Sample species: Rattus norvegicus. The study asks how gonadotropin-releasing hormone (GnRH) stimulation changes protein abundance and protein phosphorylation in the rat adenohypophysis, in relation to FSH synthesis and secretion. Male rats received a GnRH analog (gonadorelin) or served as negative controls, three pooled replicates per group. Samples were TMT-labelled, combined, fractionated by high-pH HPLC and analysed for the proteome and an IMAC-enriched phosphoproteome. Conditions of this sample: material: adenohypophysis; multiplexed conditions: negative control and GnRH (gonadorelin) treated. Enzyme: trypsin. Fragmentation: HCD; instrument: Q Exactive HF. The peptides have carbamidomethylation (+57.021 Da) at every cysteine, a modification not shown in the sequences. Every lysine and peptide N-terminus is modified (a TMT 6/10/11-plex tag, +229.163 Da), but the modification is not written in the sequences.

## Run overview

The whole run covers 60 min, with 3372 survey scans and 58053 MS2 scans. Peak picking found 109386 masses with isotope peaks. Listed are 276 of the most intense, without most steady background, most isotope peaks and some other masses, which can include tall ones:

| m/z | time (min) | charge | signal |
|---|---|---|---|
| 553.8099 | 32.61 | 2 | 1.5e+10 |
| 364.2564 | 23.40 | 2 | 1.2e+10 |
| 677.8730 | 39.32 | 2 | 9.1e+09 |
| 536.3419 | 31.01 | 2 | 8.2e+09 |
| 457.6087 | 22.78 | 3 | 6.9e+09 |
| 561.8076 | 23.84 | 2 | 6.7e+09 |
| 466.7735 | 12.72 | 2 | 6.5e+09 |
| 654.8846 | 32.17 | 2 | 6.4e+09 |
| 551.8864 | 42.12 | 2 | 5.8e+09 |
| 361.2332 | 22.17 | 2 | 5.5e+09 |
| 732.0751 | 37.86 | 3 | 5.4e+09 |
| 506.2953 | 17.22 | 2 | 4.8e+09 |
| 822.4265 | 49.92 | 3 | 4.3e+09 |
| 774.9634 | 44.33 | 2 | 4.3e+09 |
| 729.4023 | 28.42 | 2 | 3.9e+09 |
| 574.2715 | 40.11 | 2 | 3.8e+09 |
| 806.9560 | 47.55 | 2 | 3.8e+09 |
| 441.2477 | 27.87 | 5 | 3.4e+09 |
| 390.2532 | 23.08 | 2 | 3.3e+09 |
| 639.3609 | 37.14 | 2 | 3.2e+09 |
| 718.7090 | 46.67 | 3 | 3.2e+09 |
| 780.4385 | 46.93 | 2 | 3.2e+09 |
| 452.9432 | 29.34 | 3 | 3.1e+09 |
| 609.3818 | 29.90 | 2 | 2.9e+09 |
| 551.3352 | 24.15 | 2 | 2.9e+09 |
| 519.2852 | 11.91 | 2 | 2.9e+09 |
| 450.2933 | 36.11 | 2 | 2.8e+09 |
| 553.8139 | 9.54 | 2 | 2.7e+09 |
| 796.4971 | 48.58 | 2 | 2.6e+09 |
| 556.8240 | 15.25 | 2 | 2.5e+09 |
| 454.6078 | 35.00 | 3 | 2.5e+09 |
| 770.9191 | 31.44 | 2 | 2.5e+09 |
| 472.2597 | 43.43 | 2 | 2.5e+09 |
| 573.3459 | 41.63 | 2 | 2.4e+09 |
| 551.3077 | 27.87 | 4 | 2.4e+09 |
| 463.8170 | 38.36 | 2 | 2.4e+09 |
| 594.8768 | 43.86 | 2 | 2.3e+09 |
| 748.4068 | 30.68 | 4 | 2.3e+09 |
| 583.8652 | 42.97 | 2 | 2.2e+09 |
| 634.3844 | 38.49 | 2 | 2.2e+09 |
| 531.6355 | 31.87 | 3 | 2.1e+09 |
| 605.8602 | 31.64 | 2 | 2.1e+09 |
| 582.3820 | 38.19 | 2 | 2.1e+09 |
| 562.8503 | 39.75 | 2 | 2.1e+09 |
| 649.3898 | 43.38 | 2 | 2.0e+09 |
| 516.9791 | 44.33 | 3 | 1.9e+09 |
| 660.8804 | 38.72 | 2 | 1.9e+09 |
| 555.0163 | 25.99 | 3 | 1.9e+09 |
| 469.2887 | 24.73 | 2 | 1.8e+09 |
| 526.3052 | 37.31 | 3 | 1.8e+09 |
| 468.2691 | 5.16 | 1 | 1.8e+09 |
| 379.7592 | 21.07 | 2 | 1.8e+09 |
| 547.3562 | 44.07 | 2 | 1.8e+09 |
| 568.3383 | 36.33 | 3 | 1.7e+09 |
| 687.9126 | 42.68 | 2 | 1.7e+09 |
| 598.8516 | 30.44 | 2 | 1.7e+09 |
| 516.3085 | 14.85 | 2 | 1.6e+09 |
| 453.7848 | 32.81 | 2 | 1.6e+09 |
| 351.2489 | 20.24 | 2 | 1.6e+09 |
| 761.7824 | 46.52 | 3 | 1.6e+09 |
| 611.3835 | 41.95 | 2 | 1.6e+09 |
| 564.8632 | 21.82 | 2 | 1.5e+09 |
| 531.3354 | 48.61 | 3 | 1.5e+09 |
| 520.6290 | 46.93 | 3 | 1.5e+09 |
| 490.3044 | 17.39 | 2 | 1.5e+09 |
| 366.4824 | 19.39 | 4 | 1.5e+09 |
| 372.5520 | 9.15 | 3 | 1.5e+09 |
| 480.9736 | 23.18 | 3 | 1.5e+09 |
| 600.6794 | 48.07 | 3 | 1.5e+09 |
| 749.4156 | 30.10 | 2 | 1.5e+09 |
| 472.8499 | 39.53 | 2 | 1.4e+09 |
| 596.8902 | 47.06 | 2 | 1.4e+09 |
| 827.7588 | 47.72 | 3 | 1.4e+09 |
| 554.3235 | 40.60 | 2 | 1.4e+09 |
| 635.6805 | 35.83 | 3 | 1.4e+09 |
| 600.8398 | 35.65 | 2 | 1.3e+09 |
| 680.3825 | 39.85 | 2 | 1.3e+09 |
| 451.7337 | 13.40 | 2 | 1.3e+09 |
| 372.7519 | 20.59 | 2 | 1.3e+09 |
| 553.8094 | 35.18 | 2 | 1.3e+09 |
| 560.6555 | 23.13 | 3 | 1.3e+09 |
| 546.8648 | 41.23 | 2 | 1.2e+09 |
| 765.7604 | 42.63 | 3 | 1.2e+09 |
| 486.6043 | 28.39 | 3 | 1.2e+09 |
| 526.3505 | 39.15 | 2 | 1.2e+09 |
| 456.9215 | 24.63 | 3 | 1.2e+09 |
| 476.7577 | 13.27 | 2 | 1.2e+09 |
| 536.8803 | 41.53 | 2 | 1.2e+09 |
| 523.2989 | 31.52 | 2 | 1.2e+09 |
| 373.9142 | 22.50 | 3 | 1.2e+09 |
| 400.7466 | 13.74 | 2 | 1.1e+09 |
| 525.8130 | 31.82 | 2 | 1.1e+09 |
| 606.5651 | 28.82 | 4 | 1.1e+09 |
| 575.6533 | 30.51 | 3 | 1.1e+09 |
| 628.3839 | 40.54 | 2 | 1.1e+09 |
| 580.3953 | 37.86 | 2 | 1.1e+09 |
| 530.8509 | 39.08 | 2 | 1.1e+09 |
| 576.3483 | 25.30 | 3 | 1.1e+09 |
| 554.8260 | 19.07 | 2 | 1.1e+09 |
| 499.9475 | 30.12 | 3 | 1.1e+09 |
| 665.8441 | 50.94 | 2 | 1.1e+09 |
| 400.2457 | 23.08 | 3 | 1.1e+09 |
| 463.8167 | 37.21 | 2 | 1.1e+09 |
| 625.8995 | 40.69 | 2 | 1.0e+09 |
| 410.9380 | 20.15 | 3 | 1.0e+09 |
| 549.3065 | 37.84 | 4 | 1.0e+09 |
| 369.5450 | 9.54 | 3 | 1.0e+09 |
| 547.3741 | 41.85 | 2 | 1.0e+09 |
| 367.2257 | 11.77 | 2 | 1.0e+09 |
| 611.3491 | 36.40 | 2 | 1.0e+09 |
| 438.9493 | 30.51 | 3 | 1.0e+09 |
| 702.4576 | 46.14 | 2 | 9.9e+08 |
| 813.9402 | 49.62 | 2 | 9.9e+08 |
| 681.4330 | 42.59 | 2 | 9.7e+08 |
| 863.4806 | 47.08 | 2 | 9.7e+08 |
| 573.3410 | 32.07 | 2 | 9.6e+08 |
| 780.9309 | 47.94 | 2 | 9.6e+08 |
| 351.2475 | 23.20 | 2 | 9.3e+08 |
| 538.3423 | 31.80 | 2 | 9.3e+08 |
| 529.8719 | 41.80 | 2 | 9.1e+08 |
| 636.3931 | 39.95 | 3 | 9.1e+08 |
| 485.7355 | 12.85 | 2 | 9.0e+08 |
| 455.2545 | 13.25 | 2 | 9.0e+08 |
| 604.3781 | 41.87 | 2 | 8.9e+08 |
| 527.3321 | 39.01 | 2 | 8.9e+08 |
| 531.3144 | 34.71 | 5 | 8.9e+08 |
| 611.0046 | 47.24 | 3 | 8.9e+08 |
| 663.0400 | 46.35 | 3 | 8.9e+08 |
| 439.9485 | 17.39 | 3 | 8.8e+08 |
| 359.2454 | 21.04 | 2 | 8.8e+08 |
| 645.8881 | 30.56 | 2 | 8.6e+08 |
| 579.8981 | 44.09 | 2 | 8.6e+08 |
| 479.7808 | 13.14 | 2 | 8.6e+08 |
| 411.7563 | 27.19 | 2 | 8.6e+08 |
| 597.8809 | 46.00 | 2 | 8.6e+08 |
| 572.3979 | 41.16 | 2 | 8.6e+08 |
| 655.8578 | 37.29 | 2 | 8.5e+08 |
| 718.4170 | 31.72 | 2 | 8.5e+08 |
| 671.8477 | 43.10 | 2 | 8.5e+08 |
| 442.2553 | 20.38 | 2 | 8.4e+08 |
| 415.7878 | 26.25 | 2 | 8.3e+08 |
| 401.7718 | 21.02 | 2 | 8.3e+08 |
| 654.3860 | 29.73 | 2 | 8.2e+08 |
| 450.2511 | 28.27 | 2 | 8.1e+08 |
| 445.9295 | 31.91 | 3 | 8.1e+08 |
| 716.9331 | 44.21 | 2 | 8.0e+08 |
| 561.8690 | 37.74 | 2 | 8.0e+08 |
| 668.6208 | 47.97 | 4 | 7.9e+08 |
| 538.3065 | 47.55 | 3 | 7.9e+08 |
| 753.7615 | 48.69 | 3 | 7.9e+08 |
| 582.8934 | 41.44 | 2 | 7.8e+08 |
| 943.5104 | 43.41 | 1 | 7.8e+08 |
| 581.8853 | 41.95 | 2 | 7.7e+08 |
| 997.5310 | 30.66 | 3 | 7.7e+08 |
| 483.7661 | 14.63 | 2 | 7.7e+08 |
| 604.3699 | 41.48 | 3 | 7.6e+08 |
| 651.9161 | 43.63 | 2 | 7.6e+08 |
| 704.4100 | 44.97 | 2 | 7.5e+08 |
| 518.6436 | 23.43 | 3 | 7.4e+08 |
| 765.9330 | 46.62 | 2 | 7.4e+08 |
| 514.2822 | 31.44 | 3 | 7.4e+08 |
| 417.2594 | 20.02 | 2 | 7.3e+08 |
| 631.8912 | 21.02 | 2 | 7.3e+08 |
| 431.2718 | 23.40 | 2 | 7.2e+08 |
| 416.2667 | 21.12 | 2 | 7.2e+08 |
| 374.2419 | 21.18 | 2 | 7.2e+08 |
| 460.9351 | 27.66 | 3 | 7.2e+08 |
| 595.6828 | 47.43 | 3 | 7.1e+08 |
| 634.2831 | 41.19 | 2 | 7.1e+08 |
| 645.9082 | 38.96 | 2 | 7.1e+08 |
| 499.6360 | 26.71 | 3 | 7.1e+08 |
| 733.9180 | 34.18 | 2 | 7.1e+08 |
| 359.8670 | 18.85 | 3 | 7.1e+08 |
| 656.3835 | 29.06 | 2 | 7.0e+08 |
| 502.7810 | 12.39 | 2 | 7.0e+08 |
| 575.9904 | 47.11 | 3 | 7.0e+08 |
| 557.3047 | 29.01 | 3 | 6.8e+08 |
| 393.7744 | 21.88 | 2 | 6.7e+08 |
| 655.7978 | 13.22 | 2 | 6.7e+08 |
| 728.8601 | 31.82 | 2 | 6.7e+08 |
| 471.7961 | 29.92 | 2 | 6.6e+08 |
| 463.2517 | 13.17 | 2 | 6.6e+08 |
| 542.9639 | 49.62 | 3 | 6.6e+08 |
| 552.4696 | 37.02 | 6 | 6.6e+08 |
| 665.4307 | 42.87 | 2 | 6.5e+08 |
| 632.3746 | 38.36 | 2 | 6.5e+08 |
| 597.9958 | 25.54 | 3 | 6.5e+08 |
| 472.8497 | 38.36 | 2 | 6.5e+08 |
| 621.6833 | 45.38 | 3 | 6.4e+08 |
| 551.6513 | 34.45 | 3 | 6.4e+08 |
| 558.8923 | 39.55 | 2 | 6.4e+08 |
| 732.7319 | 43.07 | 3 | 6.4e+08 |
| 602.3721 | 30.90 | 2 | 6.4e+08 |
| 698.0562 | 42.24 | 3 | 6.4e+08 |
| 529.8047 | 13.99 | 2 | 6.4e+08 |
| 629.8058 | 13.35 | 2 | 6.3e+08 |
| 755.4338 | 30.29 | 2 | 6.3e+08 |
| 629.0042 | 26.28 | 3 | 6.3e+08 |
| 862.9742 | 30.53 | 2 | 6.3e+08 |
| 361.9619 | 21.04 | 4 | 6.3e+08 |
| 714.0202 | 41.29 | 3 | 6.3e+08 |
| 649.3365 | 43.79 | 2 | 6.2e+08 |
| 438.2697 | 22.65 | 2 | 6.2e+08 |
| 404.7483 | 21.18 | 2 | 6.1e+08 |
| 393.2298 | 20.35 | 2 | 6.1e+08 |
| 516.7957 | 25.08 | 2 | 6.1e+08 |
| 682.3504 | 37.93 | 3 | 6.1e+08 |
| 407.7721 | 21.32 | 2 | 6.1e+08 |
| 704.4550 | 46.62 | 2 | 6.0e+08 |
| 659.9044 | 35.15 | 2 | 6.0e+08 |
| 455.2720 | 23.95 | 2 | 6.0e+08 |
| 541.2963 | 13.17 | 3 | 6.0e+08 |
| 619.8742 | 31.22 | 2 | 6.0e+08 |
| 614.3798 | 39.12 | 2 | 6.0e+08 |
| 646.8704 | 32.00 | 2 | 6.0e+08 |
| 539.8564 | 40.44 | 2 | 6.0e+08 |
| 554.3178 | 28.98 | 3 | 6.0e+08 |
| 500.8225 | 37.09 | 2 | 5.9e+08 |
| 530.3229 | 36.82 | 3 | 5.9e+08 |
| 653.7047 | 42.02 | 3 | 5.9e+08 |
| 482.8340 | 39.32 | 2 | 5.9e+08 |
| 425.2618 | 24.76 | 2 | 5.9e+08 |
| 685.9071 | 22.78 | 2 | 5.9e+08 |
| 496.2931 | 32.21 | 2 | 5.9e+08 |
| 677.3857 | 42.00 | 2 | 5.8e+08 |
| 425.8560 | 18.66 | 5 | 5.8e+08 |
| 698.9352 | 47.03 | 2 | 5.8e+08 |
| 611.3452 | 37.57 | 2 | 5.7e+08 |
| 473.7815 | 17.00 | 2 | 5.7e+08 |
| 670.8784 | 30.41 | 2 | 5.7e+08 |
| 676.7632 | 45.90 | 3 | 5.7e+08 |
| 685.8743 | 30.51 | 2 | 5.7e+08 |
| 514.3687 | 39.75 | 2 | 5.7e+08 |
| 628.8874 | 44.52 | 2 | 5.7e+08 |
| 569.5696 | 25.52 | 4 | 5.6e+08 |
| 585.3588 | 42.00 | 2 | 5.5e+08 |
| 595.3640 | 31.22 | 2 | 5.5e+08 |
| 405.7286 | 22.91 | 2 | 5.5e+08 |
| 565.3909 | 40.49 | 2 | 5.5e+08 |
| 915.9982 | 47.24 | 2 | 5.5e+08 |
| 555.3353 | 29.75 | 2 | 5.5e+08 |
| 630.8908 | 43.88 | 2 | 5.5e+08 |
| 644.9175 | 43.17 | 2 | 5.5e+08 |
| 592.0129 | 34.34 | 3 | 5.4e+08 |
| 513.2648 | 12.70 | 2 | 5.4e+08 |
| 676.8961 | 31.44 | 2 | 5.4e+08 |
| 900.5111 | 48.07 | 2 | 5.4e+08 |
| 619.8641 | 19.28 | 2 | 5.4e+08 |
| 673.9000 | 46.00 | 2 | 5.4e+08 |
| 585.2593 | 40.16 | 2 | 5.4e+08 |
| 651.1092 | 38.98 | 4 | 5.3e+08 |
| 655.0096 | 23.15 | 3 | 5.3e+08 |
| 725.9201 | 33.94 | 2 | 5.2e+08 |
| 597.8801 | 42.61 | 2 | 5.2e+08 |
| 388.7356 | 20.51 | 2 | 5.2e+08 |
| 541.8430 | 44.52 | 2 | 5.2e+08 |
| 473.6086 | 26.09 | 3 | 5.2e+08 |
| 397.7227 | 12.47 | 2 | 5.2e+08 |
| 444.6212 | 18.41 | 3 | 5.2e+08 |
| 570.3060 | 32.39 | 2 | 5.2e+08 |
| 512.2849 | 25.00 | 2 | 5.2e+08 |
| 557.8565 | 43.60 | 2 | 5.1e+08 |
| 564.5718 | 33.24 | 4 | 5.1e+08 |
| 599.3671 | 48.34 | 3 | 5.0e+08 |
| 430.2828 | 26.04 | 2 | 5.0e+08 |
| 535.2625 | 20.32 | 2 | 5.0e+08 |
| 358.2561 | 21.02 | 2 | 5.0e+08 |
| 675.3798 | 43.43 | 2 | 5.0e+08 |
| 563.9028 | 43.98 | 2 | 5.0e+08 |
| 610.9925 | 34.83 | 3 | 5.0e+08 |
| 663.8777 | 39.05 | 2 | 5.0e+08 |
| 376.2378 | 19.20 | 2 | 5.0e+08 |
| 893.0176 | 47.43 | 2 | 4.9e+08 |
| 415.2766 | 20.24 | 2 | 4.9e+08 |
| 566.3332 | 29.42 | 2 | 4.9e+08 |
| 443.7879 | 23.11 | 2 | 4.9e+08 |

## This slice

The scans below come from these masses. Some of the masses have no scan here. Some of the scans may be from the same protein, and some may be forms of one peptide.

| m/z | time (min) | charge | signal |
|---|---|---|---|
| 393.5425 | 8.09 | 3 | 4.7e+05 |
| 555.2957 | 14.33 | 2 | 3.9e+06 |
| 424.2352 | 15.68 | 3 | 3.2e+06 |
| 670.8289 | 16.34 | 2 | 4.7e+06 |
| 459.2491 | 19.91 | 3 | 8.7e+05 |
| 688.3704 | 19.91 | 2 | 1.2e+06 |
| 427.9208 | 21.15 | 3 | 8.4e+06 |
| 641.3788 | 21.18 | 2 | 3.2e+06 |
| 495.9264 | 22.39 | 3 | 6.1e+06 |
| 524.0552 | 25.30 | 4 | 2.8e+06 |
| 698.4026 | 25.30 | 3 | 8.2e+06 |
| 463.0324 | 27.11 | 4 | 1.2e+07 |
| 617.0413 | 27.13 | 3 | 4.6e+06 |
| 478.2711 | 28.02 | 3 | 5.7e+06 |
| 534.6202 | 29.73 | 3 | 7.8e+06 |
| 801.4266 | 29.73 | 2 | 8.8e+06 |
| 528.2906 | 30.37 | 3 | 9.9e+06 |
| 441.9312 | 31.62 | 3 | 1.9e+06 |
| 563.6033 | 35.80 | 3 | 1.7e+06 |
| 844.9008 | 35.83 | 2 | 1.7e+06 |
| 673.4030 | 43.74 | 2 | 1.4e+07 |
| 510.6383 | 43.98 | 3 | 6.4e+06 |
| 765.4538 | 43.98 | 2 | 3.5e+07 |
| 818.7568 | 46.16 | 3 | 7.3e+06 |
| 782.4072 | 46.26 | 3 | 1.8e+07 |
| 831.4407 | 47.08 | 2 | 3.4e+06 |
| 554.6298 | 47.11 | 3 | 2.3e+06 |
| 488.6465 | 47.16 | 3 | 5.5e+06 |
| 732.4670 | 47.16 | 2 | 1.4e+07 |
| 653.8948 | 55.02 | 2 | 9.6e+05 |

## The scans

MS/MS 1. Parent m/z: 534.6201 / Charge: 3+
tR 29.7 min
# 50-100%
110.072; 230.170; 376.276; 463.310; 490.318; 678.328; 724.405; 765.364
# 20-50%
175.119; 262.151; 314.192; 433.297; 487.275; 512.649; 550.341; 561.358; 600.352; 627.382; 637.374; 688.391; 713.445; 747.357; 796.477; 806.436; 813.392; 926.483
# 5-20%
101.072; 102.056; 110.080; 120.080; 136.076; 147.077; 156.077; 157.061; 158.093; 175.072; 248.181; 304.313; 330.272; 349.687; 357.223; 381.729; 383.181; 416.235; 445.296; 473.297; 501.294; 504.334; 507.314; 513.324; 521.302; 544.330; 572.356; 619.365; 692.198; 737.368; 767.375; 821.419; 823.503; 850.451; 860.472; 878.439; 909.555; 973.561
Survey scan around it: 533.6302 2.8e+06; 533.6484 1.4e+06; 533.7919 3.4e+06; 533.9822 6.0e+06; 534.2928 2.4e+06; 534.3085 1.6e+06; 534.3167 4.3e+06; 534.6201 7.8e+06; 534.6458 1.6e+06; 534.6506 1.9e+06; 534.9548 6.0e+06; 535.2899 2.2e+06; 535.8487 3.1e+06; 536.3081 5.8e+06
Match: EGFDSISSSSK, 0.99
Peaks accounted for: y1 376.276, y2 463.310, y3 550.341, y4 637.374, y5 724.405, b2 416.235, b4 678.328, b5 765.364, b6 878.439, y2-H2O 445.296, y4-H2O 619.365, b5-H2O 747.357, a5 737.368, a6 850.451, immonium E 102.056, immonium F 120.080, intact tag 230.170

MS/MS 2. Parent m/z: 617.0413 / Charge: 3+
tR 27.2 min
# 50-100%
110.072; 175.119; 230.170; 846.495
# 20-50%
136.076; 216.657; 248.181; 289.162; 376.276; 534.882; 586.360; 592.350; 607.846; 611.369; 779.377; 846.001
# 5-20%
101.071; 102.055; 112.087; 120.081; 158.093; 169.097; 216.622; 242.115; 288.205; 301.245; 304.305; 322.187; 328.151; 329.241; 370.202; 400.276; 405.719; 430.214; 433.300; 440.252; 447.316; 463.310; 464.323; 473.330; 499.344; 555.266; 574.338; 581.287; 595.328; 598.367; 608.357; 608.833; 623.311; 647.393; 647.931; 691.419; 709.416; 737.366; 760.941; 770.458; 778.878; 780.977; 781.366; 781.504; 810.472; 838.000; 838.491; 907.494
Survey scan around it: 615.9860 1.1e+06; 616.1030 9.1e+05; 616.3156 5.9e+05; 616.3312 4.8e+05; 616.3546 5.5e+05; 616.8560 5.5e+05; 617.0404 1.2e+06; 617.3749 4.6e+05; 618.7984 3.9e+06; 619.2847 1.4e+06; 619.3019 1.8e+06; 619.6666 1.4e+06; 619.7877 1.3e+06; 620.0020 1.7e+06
Match: VAVLVKPEHENR, 0.99
Peaks accounted for: y1 175.119, y2 289.162, y4 555.266, y6 781.366, y11++ 760.941, b1 329.241, b2 400.276, b3 499.344, b6++ 534.882, b8++ 647.931, b10++ 780.977, b11++ 838.000, y1-NH3 158.093, a1 301.245, precursor-NH3+++ 611.369, immonium E 102.055, immonium H 110.072, immonium R-NH3 112.087, intact tag 230.170

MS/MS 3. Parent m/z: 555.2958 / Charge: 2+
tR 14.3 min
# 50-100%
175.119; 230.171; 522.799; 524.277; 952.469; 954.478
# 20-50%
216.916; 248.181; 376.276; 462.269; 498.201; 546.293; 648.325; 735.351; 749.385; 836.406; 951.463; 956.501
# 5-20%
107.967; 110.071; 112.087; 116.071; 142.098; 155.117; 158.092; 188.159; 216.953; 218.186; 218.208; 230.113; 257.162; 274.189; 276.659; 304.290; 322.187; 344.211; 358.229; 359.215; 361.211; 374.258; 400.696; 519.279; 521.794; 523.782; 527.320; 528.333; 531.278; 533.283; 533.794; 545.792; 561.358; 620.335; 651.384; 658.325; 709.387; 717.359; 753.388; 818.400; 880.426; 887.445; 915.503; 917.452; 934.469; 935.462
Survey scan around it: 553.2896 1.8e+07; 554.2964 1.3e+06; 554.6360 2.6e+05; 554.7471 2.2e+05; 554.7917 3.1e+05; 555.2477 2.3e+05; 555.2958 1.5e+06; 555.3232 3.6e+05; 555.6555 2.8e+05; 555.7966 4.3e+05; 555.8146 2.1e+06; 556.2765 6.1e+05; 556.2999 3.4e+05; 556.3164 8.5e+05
Match: MASESTVR, 0.99
Peaks accounted for: y1 175.119, y2 274.189, y4 462.269, y7 749.385, b1 361.211, b3 519.279, b4 648.325, b5 735.351, b6 836.406, b7 935.462, y1-NH3 158.092, y2-NH3 257.162, b6-H2O 818.400, b7-H2O 917.452, precursor-H2O++ 546.293, immonium R-NH3 112.087, intact tag 230.171

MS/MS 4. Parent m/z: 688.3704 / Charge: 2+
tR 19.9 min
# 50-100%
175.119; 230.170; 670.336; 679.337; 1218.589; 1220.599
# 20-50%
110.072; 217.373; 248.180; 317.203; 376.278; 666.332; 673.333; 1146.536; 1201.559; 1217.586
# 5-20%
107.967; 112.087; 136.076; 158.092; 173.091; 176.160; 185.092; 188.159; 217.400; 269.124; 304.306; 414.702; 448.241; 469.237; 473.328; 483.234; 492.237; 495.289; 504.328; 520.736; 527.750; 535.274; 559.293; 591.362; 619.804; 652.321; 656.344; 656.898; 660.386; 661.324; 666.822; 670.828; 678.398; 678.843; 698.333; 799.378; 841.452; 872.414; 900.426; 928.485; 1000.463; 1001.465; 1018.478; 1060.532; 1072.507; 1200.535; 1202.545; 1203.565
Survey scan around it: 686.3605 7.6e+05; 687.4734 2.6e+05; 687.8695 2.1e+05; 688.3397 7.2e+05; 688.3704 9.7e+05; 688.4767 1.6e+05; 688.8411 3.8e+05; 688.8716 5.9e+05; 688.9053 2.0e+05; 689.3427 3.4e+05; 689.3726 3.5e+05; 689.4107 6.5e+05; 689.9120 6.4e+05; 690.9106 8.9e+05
Match: SMSYSSQK, 0.99
Peaks accounted for: y1 376.278, y2 504.328, y3 591.362, y4 678.398, y5 841.452, y6 928.485, b1 317.203, b2 448.241, b3 535.274, b4 698.333, b6 872.414, b7 1000.463, y4-H2O 660.386, immonium Y 136.076, intact tag 230.170

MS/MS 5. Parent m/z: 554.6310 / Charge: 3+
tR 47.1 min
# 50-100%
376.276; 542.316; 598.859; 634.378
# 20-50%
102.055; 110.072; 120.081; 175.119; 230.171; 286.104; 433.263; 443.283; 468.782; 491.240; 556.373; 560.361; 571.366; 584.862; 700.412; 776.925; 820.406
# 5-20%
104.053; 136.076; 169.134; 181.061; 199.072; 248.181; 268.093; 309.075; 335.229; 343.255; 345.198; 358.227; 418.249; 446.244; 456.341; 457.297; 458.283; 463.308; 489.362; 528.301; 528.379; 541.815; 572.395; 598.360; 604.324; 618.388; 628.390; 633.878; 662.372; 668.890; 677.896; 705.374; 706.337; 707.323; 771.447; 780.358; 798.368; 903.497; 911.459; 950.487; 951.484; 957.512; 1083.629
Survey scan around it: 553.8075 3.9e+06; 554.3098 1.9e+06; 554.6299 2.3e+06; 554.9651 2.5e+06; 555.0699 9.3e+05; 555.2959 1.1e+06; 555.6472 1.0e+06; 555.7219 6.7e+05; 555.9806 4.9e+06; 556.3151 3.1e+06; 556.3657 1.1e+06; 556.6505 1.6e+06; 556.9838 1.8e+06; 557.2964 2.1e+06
Match: DLIEAADTIGQMR, 0.99
Peaks accounted for: y1 175.119, y4 491.240, y5 604.324, y6 705.374, y7 820.406, b1 345.198, b2 458.283, b3 571.366, b4 700.412, b5 771.447, b7 957.512, immonium E 102.055, immonium M 104.053, intact tag 230.171

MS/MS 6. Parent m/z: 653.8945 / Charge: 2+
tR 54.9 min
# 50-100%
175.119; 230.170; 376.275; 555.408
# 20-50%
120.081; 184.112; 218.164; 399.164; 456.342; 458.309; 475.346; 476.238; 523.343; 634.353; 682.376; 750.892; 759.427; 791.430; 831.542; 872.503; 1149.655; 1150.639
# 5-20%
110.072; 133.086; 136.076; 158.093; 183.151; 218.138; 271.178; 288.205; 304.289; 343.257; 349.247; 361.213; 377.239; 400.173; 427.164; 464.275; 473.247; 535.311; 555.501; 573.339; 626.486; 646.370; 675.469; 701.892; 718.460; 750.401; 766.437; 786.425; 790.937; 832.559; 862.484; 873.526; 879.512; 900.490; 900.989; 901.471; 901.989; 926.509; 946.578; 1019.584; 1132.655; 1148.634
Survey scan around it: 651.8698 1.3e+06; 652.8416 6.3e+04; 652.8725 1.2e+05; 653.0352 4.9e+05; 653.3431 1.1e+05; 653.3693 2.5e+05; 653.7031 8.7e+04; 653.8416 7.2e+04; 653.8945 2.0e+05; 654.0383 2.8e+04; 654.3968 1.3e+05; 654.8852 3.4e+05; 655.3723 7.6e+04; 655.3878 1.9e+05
Match: MDLGLLFLR, 0.99
Peaks accounted for: y1 175.119, y2 288.205, y6 718.460, y7 831.542, y8 946.578, b1 361.213, b2 476.238, b5 759.427, b6 872.503, b7 1019.584, b8 1132.655, y1-NH3 158.093, y2-NH3 271.178, immonium F 120.081, intact tag 230.170

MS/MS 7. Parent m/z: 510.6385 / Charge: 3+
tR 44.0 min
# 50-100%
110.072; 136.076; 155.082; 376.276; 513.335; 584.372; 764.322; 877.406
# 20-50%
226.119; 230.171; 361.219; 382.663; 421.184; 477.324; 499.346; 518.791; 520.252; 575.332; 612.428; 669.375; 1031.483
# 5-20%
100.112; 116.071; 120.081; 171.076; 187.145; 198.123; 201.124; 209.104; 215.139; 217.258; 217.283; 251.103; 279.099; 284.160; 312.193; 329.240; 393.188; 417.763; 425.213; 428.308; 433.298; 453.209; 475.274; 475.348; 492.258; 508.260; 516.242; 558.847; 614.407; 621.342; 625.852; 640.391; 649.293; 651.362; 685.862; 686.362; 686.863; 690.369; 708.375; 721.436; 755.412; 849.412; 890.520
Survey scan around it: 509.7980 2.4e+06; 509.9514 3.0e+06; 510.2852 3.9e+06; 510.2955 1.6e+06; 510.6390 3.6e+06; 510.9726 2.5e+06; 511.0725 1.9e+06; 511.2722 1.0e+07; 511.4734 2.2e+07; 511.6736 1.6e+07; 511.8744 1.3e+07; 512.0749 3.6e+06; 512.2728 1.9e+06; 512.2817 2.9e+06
Match: VVAIYDYTK, 0.99
Peaks accounted for: y1 376.276, y2 477.324, y3 640.391, y4 755.412, b1 329.240, b2 428.308, b3 499.346, b4 612.428, b6 890.520, immonium Y 136.076, intact tag 230.171

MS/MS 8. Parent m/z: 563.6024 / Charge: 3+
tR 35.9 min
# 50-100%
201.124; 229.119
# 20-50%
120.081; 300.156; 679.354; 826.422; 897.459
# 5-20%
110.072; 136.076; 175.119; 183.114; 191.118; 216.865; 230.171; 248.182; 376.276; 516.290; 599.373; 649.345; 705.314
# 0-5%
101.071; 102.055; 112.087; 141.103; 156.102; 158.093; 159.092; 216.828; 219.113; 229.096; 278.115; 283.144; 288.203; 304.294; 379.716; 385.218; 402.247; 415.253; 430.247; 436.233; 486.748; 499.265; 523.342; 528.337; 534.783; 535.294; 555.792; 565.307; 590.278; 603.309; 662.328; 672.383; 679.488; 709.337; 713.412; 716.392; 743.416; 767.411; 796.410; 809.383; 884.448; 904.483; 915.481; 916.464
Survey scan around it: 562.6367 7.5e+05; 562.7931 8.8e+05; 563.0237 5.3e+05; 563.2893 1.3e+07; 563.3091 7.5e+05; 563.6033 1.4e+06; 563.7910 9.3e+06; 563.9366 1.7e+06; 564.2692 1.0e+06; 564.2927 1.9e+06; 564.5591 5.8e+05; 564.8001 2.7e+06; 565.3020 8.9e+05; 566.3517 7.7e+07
Match: EACDTSFNVNFR, 0.90
Peaks accounted for: y1 175.119, y3 436.233, y4 535.294, y5 649.345, y6 796.410, b2 430.247, b3 590.278, b4 705.314, y1-NH3 158.093, a2 402.247, immonium E 102.055, immonium R-NH3 112.087, immonium F 120.081, intact tag 230.171

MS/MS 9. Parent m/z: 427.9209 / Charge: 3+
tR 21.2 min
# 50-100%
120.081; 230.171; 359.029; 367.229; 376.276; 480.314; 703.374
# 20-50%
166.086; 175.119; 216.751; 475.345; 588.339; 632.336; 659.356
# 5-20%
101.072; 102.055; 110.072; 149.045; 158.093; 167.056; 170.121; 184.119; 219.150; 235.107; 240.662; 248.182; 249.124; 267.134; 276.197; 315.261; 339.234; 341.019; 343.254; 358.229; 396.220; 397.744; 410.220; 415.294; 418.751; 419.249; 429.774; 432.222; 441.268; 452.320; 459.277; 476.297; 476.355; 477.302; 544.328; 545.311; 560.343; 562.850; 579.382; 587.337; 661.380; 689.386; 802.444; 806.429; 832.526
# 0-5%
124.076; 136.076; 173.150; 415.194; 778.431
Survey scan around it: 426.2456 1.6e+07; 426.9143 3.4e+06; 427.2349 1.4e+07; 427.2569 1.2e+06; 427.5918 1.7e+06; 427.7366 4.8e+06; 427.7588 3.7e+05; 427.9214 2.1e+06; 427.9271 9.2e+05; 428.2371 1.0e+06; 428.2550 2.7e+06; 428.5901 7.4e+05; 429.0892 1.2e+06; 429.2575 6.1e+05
Match: HIVASLQER, 0.99
Peaks accounted for: y1 175.119, y3 432.222, y5 632.336, y6 703.374, y7 802.444, b1 367.229, b1++ 184.119, b2 480.314, b2++ 240.662, b3 579.382, y1-NH3 158.093, y3-NH3 415.194, b6-H2O 832.526, a1 339.234, a2 452.320, immonium Q 101.072, immonium E 102.055, immonium H 110.072, intact tag 230.171

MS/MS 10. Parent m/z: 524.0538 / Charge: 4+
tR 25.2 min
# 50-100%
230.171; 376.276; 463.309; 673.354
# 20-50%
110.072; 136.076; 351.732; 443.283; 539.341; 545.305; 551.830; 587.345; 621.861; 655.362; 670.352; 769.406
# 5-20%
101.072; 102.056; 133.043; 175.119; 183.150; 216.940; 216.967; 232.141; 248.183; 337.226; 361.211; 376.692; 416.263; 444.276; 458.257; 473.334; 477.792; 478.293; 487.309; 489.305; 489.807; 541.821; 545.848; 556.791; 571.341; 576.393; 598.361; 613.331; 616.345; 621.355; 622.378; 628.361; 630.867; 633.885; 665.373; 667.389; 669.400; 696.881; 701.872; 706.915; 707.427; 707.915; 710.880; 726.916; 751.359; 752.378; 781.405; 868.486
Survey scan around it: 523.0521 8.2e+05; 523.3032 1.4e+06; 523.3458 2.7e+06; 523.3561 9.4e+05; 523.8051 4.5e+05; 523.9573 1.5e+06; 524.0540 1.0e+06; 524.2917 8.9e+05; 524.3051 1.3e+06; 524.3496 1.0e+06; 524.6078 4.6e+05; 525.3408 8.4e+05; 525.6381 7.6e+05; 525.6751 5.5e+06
Match: KPTSTEASCPLSK, 0.99
Peaks accounted for: y1 376.276, y2 463.309, y3 576.393, y4++ 337.226, b5++ 487.309, b6++ 551.830, b7++ 587.345, b8++ 630.867, b9++ 710.880, b8-H2O++ 621.861, b9-H2O++ 701.872, immonium E 102.056, immonium C(cam) 133.043, intact tag 230.171

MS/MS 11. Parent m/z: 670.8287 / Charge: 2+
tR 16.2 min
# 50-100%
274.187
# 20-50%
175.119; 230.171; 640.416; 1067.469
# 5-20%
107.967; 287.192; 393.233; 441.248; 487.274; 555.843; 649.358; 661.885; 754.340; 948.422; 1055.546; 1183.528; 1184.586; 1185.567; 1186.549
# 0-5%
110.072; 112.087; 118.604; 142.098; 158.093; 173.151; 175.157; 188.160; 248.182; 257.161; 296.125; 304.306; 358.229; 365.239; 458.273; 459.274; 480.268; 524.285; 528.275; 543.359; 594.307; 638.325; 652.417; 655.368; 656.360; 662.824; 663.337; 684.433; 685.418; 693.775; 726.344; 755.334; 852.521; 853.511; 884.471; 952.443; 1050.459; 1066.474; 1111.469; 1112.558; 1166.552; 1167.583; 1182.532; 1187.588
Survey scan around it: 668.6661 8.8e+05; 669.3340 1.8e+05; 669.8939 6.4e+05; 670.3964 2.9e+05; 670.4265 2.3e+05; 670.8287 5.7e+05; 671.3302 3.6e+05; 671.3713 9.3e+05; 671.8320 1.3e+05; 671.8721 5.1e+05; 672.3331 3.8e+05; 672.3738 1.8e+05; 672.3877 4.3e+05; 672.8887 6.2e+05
Match: YSNCPTDVR, 0.99
Peaks accounted for: y1 175.119, y2 274.187, y8 948.422, b1 393.233, b2 480.268, b3 594.307, b4 754.340, b6 952.443, b7 1067.469, y1-NH3 158.093, y2-NH3 257.161, a1 365.239, a4 726.344, immonium R-NH3 112.087, intact tag 230.171

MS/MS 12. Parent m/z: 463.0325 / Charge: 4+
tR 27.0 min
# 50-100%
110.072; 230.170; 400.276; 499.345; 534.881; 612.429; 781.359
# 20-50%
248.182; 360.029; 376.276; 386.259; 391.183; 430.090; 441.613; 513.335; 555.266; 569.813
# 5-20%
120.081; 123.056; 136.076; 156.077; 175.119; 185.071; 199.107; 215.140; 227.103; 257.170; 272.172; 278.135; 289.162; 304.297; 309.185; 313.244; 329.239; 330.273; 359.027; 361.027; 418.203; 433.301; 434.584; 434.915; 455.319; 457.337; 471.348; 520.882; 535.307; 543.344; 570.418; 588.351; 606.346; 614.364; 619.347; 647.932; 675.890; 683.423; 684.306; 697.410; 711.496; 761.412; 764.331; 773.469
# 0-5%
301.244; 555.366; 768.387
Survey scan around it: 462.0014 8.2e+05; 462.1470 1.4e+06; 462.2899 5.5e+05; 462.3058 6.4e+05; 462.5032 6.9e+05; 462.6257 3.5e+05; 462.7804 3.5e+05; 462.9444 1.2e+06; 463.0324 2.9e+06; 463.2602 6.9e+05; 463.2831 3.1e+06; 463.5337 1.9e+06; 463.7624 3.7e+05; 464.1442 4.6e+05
Same neutral mass as scan 2, in a different charge state and at about the same time. The peaks in common include scan 2's b2, b3, b6++, b8++, y1, y2, y4 and y6.
Match: VAVLVKPEHENR, 0.99
Peaks accounted for: y1 175.119, y2 289.162, y3 418.203, y4 555.266, y4++ 278.135, y5 684.306, y6 781.359, y6++ 391.183, y7++ 569.813, y8++ 619.347, y9++ 675.890, b1 329.239, b2 400.276, b3 499.345, b4 612.429, b5 711.496, b6++ 534.881, b8++ 647.932, y6-NH3 764.331, a1 301.244, a3 471.348, int(PE-CO) 199.107, int(PE) 227.103, int(KP) 455.319, int(VK) 457.337, int(LVK) 570.418, immonium H 110.072, intact tag 230.170

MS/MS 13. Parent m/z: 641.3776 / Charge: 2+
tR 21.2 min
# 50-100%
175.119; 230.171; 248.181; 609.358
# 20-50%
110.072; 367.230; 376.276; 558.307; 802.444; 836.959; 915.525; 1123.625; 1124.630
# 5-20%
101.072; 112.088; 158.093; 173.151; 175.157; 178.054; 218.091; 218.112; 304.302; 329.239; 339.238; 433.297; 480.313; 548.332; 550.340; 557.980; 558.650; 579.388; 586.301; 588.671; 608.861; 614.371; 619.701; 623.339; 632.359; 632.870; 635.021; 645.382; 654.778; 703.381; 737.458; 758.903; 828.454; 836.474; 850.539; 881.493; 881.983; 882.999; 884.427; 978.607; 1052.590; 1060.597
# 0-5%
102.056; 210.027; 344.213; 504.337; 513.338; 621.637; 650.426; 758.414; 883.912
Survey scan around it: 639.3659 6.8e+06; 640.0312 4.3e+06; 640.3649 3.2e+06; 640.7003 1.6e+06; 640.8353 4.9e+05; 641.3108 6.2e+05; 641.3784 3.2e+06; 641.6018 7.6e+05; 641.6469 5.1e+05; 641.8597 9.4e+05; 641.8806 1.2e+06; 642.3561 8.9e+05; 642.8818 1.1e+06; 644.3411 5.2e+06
Same neutral mass as scan 9, at another charge and at about the same time. Shared peaks include scan 9's b1, b2, b3, y1, y6 and y7.
Match: HIVASLQER, 0.99
Peaks accounted for: y1 175.119, y6 703.381, y7 802.444, y8 915.525, b1 367.230, b2 480.313, b3 579.388, b4 650.426, b5 737.458, b6 850.539, b7 978.607, y1-NH3 158.093, a1 339.238, precursor-NH3++ 632.870, immonium Q 101.072, immonium E 102.056, immonium H 110.072, immonium R-NH3 112.088, intact tag 230.171

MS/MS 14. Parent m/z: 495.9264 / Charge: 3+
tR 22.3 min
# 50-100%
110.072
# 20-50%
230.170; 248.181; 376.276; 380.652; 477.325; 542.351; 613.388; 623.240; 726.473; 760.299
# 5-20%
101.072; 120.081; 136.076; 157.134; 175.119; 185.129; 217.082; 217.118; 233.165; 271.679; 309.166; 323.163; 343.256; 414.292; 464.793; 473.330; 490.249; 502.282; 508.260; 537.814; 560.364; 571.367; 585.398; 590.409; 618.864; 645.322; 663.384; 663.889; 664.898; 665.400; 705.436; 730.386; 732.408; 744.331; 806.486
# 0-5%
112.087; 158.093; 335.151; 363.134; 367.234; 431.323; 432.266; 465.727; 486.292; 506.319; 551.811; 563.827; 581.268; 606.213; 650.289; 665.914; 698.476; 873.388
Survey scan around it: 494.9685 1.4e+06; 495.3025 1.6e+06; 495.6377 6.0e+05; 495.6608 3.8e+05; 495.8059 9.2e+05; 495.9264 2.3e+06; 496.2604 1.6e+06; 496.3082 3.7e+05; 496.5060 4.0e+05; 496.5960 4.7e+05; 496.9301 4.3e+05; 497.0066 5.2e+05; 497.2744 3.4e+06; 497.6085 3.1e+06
Match: LAQALHQCCR, 0.99
Peaks accounted for: y1 175.119, y2 335.151, y4 623.240, y5 760.299, y5++ 380.652, y6 873.388, b1 343.256, b2 414.292, b3 542.351, b4 613.388, b5 726.473, b6++ 432.266, y1-NH3 158.093, y4-NH3 606.213, a5 698.476, precursor-NH3+++ 490.249, int(AL-CO) 157.134, int(AL) 185.129, immonium Q 101.072, immonium H 110.072, immonium R-NH3 112.087, intact tag 230.170

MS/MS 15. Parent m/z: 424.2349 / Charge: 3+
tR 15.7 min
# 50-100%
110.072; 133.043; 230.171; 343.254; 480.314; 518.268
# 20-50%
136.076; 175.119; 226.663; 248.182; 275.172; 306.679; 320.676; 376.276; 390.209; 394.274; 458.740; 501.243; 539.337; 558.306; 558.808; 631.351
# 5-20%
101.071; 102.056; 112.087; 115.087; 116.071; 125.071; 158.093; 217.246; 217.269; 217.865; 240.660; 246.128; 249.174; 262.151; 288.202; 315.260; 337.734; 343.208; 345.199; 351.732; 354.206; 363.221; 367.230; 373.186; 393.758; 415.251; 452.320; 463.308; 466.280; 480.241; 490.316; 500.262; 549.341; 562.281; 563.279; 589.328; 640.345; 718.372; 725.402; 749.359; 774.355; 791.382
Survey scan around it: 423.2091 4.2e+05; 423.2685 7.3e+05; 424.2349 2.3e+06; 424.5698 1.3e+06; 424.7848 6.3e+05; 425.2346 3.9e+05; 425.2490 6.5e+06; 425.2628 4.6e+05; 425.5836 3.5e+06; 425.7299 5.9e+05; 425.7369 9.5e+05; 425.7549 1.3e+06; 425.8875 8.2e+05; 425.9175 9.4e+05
Match: LHCLQQSR, 0.99
Peaks accounted for: y1 175.119, y2 262.151, y3 390.209, y4 518.268, y5 631.351, y6 791.382, b1 343.254, b2 480.314, b2++ 240.660, b3 640.345, b3++ 320.676, y1-NH3 158.093, y3-NH3 373.186, y4-H2O 500.262, y4-NH3 501.243, y6-NH3 774.355, a1 315.260, a2 452.320, immonium Q 101.071, immonium H 110.072, immonium R-NH3 112.087, immonium C(cam) 133.043, intact tag 230.171

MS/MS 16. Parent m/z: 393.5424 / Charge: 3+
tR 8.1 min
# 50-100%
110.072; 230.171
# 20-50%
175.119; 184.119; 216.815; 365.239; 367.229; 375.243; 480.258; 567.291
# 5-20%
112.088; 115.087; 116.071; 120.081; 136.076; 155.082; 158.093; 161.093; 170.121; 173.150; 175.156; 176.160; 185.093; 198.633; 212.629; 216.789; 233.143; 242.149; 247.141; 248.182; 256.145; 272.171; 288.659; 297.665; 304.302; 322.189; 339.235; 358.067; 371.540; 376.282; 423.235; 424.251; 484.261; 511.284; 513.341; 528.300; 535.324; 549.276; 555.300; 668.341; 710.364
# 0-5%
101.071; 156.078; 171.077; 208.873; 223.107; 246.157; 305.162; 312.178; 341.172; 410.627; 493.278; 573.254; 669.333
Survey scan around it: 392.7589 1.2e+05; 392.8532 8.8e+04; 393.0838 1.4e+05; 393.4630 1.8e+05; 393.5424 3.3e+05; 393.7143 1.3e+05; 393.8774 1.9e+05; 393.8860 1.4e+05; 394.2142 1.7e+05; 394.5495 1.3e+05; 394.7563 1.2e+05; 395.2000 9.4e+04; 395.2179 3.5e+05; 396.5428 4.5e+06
Match: HGSTSGTFR, 0.99
Peaks accounted for: y1 175.119, y2 322.189, y3 423.235, y4 480.258, y5 567.291, y6 668.341, b1 367.229, b1++ 184.119, b2 424.251, b2++ 212.629, b3 511.284, b3++ 256.145, y1-NH3 158.093, y2-NH3 305.162, y5-H2O 549.276, b3-H2O 493.278, b3-H2O++ 247.141, b4-H2O++ 297.665, a1 339.235, immonium H 110.072, immonium R-NH3 112.088, immonium F 120.081, intact tag 230.171

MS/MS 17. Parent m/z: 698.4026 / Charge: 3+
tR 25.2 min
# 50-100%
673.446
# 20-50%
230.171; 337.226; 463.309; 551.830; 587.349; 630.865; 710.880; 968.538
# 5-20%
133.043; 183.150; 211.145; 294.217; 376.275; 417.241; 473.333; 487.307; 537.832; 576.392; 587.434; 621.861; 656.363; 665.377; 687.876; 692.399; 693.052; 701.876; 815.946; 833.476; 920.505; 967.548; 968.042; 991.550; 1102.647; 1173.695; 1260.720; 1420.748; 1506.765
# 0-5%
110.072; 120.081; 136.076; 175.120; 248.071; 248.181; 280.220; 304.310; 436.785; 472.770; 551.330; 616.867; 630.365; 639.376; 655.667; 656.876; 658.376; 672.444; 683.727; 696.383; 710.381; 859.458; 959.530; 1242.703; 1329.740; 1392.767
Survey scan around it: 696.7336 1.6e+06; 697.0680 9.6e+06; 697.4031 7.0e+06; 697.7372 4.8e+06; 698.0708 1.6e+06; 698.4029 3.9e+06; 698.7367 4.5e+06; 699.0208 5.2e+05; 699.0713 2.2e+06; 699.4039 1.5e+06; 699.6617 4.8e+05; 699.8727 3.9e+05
Same neutral mass as scan 10, in a different charge state and at about the same time. The peaks in common include scan 10's b6++, b7++, b8++, b9++, y1, y2, y3 and y4++.
Match: KPTSTEASCPLSK, 0.99
Peaks accounted for: y1 376.275, y2 463.309, y3 576.392, y4 673.446, y4++ 337.226, y5 833.476, y5++ 417.241, y6 920.505, y7 991.550, y12 1506.765, b1 587.434, b1++ 294.217, b4++ 436.785, b5++ 487.307, b6 1102.647, b6++ 551.830, b7 1173.695, b7++ 587.349, b8 1260.720, b8++ 630.865, b9 1420.748, b9++ 710.880, b11++ 815.946, b12++ 859.458, b8-H2O 1242.703, b8-H2O++ 621.861, b9-H2O++ 701.876, precursor-H2O+++ 692.399, int(PL-CO) 183.150, int(PL) 211.145, int(SC) 248.071, immonium C(cam) 133.043, intact tag 230.171

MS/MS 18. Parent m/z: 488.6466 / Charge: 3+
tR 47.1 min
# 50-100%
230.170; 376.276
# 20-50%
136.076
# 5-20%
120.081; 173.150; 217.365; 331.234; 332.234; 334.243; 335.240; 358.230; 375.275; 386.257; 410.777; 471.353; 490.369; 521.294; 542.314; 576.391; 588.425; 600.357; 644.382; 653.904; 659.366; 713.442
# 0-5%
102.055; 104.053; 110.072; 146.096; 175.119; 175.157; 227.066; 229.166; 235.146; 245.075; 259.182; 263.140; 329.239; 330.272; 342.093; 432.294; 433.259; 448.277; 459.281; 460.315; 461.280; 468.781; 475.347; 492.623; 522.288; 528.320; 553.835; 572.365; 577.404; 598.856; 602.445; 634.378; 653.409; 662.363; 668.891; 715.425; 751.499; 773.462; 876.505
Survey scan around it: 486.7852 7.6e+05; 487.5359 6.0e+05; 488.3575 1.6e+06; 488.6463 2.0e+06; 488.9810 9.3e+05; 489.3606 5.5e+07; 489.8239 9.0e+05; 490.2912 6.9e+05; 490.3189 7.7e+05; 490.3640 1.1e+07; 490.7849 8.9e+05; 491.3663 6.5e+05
Match: EGAIIYVIK, 0.90
Peaks accounted for: y1 376.276, y3 588.425, y4 751.499, b4 600.357, b5 713.442, b6 876.505, y2-H2O 471.353, a3 459.281, a4 572.365, int(AIIY) 461.280, immonium E 102.055, immonium Y 136.076, intact tag 230.170

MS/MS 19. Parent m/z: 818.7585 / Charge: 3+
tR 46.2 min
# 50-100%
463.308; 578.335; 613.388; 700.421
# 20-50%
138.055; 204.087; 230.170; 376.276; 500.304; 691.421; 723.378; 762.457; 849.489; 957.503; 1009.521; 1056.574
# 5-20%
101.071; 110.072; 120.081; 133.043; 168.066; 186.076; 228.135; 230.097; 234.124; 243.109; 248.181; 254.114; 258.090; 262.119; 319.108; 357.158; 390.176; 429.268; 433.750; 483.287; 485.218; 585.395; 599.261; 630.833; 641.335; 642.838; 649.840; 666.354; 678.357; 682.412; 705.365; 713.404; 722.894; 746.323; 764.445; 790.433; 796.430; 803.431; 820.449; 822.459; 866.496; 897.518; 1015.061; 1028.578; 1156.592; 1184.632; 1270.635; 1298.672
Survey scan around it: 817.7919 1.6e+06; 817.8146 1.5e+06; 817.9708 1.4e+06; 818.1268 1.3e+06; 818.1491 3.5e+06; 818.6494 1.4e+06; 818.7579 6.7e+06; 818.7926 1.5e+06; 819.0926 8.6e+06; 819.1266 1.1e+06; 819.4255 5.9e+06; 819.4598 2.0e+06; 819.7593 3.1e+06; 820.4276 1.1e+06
Match: AQAISPCVQNFCSALDSK, 0.99
Peaks accounted for: y1 376.276, y2 463.308, y3 578.335, y4 691.421, y5 762.457, y6 849.489, y7 1009.521, y8 1156.592, y9 1270.635, b2 429.268, b3 500.304, b4 613.388, b5 700.421, b7 957.503, b8 1056.574, b9 1184.632, b10 1298.672, b5-H2O 682.412, a4 585.395, a8 1028.578, int(VQ) 228.135, int(PC-CO) 230.097, int(NF-CO) 234.124, int(QN) 243.109, int(PC) 258.090, int(NF) 262.119, int(CSA) 319.108, int(PCV) 357.158, int(QNF) 390.176, int(PCVQ) 485.218, int(PCVQN) 599.261, immonium Q 101.071, immonium F 120.081, immonium C(cam) 133.043, intact tag 230.170

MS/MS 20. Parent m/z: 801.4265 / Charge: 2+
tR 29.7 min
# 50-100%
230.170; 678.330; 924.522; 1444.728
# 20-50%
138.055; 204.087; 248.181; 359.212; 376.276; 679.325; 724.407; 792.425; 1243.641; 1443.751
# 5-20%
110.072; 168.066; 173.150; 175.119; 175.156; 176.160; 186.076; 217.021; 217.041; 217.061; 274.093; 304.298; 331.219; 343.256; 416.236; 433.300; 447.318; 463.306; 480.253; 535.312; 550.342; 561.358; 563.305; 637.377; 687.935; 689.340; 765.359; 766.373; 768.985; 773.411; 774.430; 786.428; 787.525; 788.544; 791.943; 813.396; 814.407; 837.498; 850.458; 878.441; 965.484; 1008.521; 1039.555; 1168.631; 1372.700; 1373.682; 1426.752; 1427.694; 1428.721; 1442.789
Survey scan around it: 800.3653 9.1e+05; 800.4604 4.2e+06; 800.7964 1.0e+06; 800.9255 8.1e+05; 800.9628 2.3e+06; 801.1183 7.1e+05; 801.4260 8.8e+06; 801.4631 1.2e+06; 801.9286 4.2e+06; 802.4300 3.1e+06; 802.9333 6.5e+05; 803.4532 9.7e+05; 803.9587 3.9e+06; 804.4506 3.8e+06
The same neutral mass as scan 1, at another charge and at about the same time. The peaks in common include that scan's b4, b5, b6, y1, y2, y3, y4 and y5.
Match: EGFDSISSSSK, 0.99
Peaks accounted for: y1 376.276, y2 463.306, y3 550.342, y4 637.377, y5 724.407, y6 837.498, y7 924.522, y8 1039.555, y10 1243.641, b1 359.212, b2 416.236, b3 563.305, b4 678.330, b5 765.359, b6 878.441, b7 965.484, a1 331.219, a3 535.312, a6 850.458, precursor-H2O++ 792.425, intact tag 230.170

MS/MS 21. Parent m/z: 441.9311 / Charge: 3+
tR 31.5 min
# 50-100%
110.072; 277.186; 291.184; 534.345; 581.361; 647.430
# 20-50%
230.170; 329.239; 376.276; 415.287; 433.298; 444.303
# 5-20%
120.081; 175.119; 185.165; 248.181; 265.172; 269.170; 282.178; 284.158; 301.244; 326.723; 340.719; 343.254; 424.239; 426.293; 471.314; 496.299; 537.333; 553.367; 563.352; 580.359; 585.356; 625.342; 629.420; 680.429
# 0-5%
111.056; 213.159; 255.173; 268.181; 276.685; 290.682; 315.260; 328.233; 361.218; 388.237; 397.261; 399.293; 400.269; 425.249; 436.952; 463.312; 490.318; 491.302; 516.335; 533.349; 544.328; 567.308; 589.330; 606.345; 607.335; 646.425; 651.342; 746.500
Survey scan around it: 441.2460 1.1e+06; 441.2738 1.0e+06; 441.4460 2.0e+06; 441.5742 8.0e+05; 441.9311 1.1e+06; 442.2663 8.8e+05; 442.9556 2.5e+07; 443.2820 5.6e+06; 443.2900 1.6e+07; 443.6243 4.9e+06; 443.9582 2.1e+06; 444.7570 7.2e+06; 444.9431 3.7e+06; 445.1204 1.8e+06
Match: unidentified

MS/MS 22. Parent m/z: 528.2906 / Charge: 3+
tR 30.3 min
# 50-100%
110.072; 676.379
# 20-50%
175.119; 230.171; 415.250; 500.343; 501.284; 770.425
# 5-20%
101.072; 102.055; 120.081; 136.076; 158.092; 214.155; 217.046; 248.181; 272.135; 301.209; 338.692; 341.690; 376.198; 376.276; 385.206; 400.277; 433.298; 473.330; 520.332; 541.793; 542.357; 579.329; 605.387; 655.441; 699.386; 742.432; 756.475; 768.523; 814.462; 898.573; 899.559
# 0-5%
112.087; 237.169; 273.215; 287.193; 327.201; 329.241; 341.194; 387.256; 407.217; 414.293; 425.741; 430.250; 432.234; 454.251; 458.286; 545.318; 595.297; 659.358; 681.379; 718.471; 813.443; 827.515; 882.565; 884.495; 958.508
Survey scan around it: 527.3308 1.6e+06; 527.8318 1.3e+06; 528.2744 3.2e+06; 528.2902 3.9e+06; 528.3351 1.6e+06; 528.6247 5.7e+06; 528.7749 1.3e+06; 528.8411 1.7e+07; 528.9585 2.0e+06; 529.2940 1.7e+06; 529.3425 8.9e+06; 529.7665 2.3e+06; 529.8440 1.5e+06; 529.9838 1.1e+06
Match: VGDPTAHPGSLFR, 0.99
Peaks accounted for: y1 175.119, y5 579.329, y6 676.379, y6++ 338.692, y7 813.443, y7++ 407.217, y10++ 541.793, b1 329.241, b3 501.284, b5 699.386, b6 770.425, b7++ 454.251, y1-NH3 158.092, y6-NH3 659.358, b5-H2O 681.379, a6 742.432, immonium H 110.072, immonium R-NH3 112.087, immonium F 120.081, intact tag 230.171

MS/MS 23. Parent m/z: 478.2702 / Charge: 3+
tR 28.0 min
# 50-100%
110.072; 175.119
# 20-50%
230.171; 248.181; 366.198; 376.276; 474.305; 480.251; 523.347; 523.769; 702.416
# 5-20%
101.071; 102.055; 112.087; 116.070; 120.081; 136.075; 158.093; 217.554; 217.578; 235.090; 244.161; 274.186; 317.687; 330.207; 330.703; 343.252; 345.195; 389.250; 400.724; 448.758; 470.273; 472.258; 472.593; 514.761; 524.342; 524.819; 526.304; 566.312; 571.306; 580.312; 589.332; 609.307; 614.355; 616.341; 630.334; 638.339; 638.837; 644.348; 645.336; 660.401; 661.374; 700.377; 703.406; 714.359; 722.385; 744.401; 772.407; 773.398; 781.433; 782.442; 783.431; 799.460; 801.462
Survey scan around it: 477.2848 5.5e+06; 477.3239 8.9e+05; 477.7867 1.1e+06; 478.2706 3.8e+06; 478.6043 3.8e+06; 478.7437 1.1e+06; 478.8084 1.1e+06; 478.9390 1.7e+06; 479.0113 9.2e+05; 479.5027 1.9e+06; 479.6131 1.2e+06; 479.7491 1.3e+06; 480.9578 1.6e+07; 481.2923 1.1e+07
Match: TREDLDSLVR, 0.99
Peaks accounted for: y1 175.119, y2 274.186, y4 474.305, y5 589.332, y6 702.416, b2++ 244.161, b4++ 366.198, b6++ 480.251, b7++ 523.769, b8++ 580.312, y1-NH3 158.093, b4-NH3 714.359, b7-H2O++ 514.761, b8-H2O++ 571.306, precursor-NH3+++ 472.593, immonium E 102.055, immonium R-NH3 112.087, intact tag 230.171

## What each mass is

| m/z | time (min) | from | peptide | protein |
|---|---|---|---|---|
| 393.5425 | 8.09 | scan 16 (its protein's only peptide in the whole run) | HGSTSGTFR | Sos2 (rests on one peptide) |
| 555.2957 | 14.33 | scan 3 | MASESTVR | Wdr44 |
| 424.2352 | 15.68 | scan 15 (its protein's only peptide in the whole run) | LHCLQQSR | Mks1 (rests on one peptide) |
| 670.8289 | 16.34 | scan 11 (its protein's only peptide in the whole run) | YSNCPTDVR | Orc4 (rests on one peptide) |
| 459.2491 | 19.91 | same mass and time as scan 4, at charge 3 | SMSYSSQK | Zdhhc5 |
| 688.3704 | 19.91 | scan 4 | SMSYSSQK | Zdhhc5 |
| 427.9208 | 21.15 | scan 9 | HIVASLQER | Zdhhc5 |
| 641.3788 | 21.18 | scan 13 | HIVASLQER | Zdhhc5 |
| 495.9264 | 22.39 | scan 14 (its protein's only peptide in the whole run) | LAQALHQCCR | Ripk1 (rests on one peptide) |
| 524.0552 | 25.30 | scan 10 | KPTSTEASCPLSK | Inppl1 |
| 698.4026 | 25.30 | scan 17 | KPTSTEASCPLSK | Inppl1 |
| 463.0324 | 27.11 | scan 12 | VAVLVKPEHENR | Inppl1 |
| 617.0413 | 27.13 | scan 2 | VAVLVKPEHENR | Inppl1 |
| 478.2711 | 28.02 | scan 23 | TREDLDSLVR | Dcxr |
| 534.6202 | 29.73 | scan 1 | EGFDSISSSSK | Cog1 |
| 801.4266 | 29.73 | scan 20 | EGFDSISSSSK | Cog1 |
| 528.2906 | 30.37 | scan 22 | VGDPTAHPGSLFR | Cog1 |
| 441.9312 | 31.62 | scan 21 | unknown | - |
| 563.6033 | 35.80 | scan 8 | EACDTSFNVNFR | Dcxr |
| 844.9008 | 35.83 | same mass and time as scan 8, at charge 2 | EACDTSFNVNFR | Dcxr |
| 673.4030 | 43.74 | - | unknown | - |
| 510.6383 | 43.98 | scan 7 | VVAIYDYTK | Abi1 |
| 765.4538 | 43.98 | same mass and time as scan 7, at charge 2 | VVAIYDYTK | Abi1 |
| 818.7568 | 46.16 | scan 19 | AQAISPCVQNFCSALDSK | Cog1 |
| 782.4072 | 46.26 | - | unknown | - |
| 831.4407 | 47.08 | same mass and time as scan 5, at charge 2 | DLIEAADTIGQMR | Cog1 |
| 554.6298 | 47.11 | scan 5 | DLIEAADTIGQMR | Cog1 |
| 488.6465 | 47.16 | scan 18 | EGAIIYVIK | Abi1 |
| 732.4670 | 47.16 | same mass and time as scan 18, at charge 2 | EGAIIYVIK | Abi1 |
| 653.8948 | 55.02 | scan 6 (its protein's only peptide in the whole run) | MDLGLLFLR | Sema3e (rests on one peptide) |

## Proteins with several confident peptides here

- Scans 1, 5, 19, 20 and 22: 4 peptides of Conserved oligomeric Golgi complex subunit 1 (Cog1, A0A8I6AFV4). These scans cover residues 80-92, 453-463, 526-543 and 965-977 of its 1002 residues.
- Scans 2, 10, 12 and 17: 2 peptides of Phosphatidylinositol 3,4,5-trisphosphate 5-phosphatase 2 (Inppl1, Q9WVR3). These scans cover residues 511-522 and 919-931 of its 1257 residues.
- Scans 4, 9 and 13: 2 peptides of Palmitoyltransferase ZDHHC5 (Zdhhc5, Q2THW7). These scans cover residues 539-547 and 634-641 of its 715 residues.
- Scans 7 and 18: 2 peptides of Abl interactor 1 (Abi1, Q9QZM5). These scans cover residues 419-427 and 437-445 of its 476 residues.
- Scans 8 and 23: 2 peptides of L-xylulose reductase (Dcxr, Q920P0). These scans cover residues 40-49 and 98-109 of its 244 residues.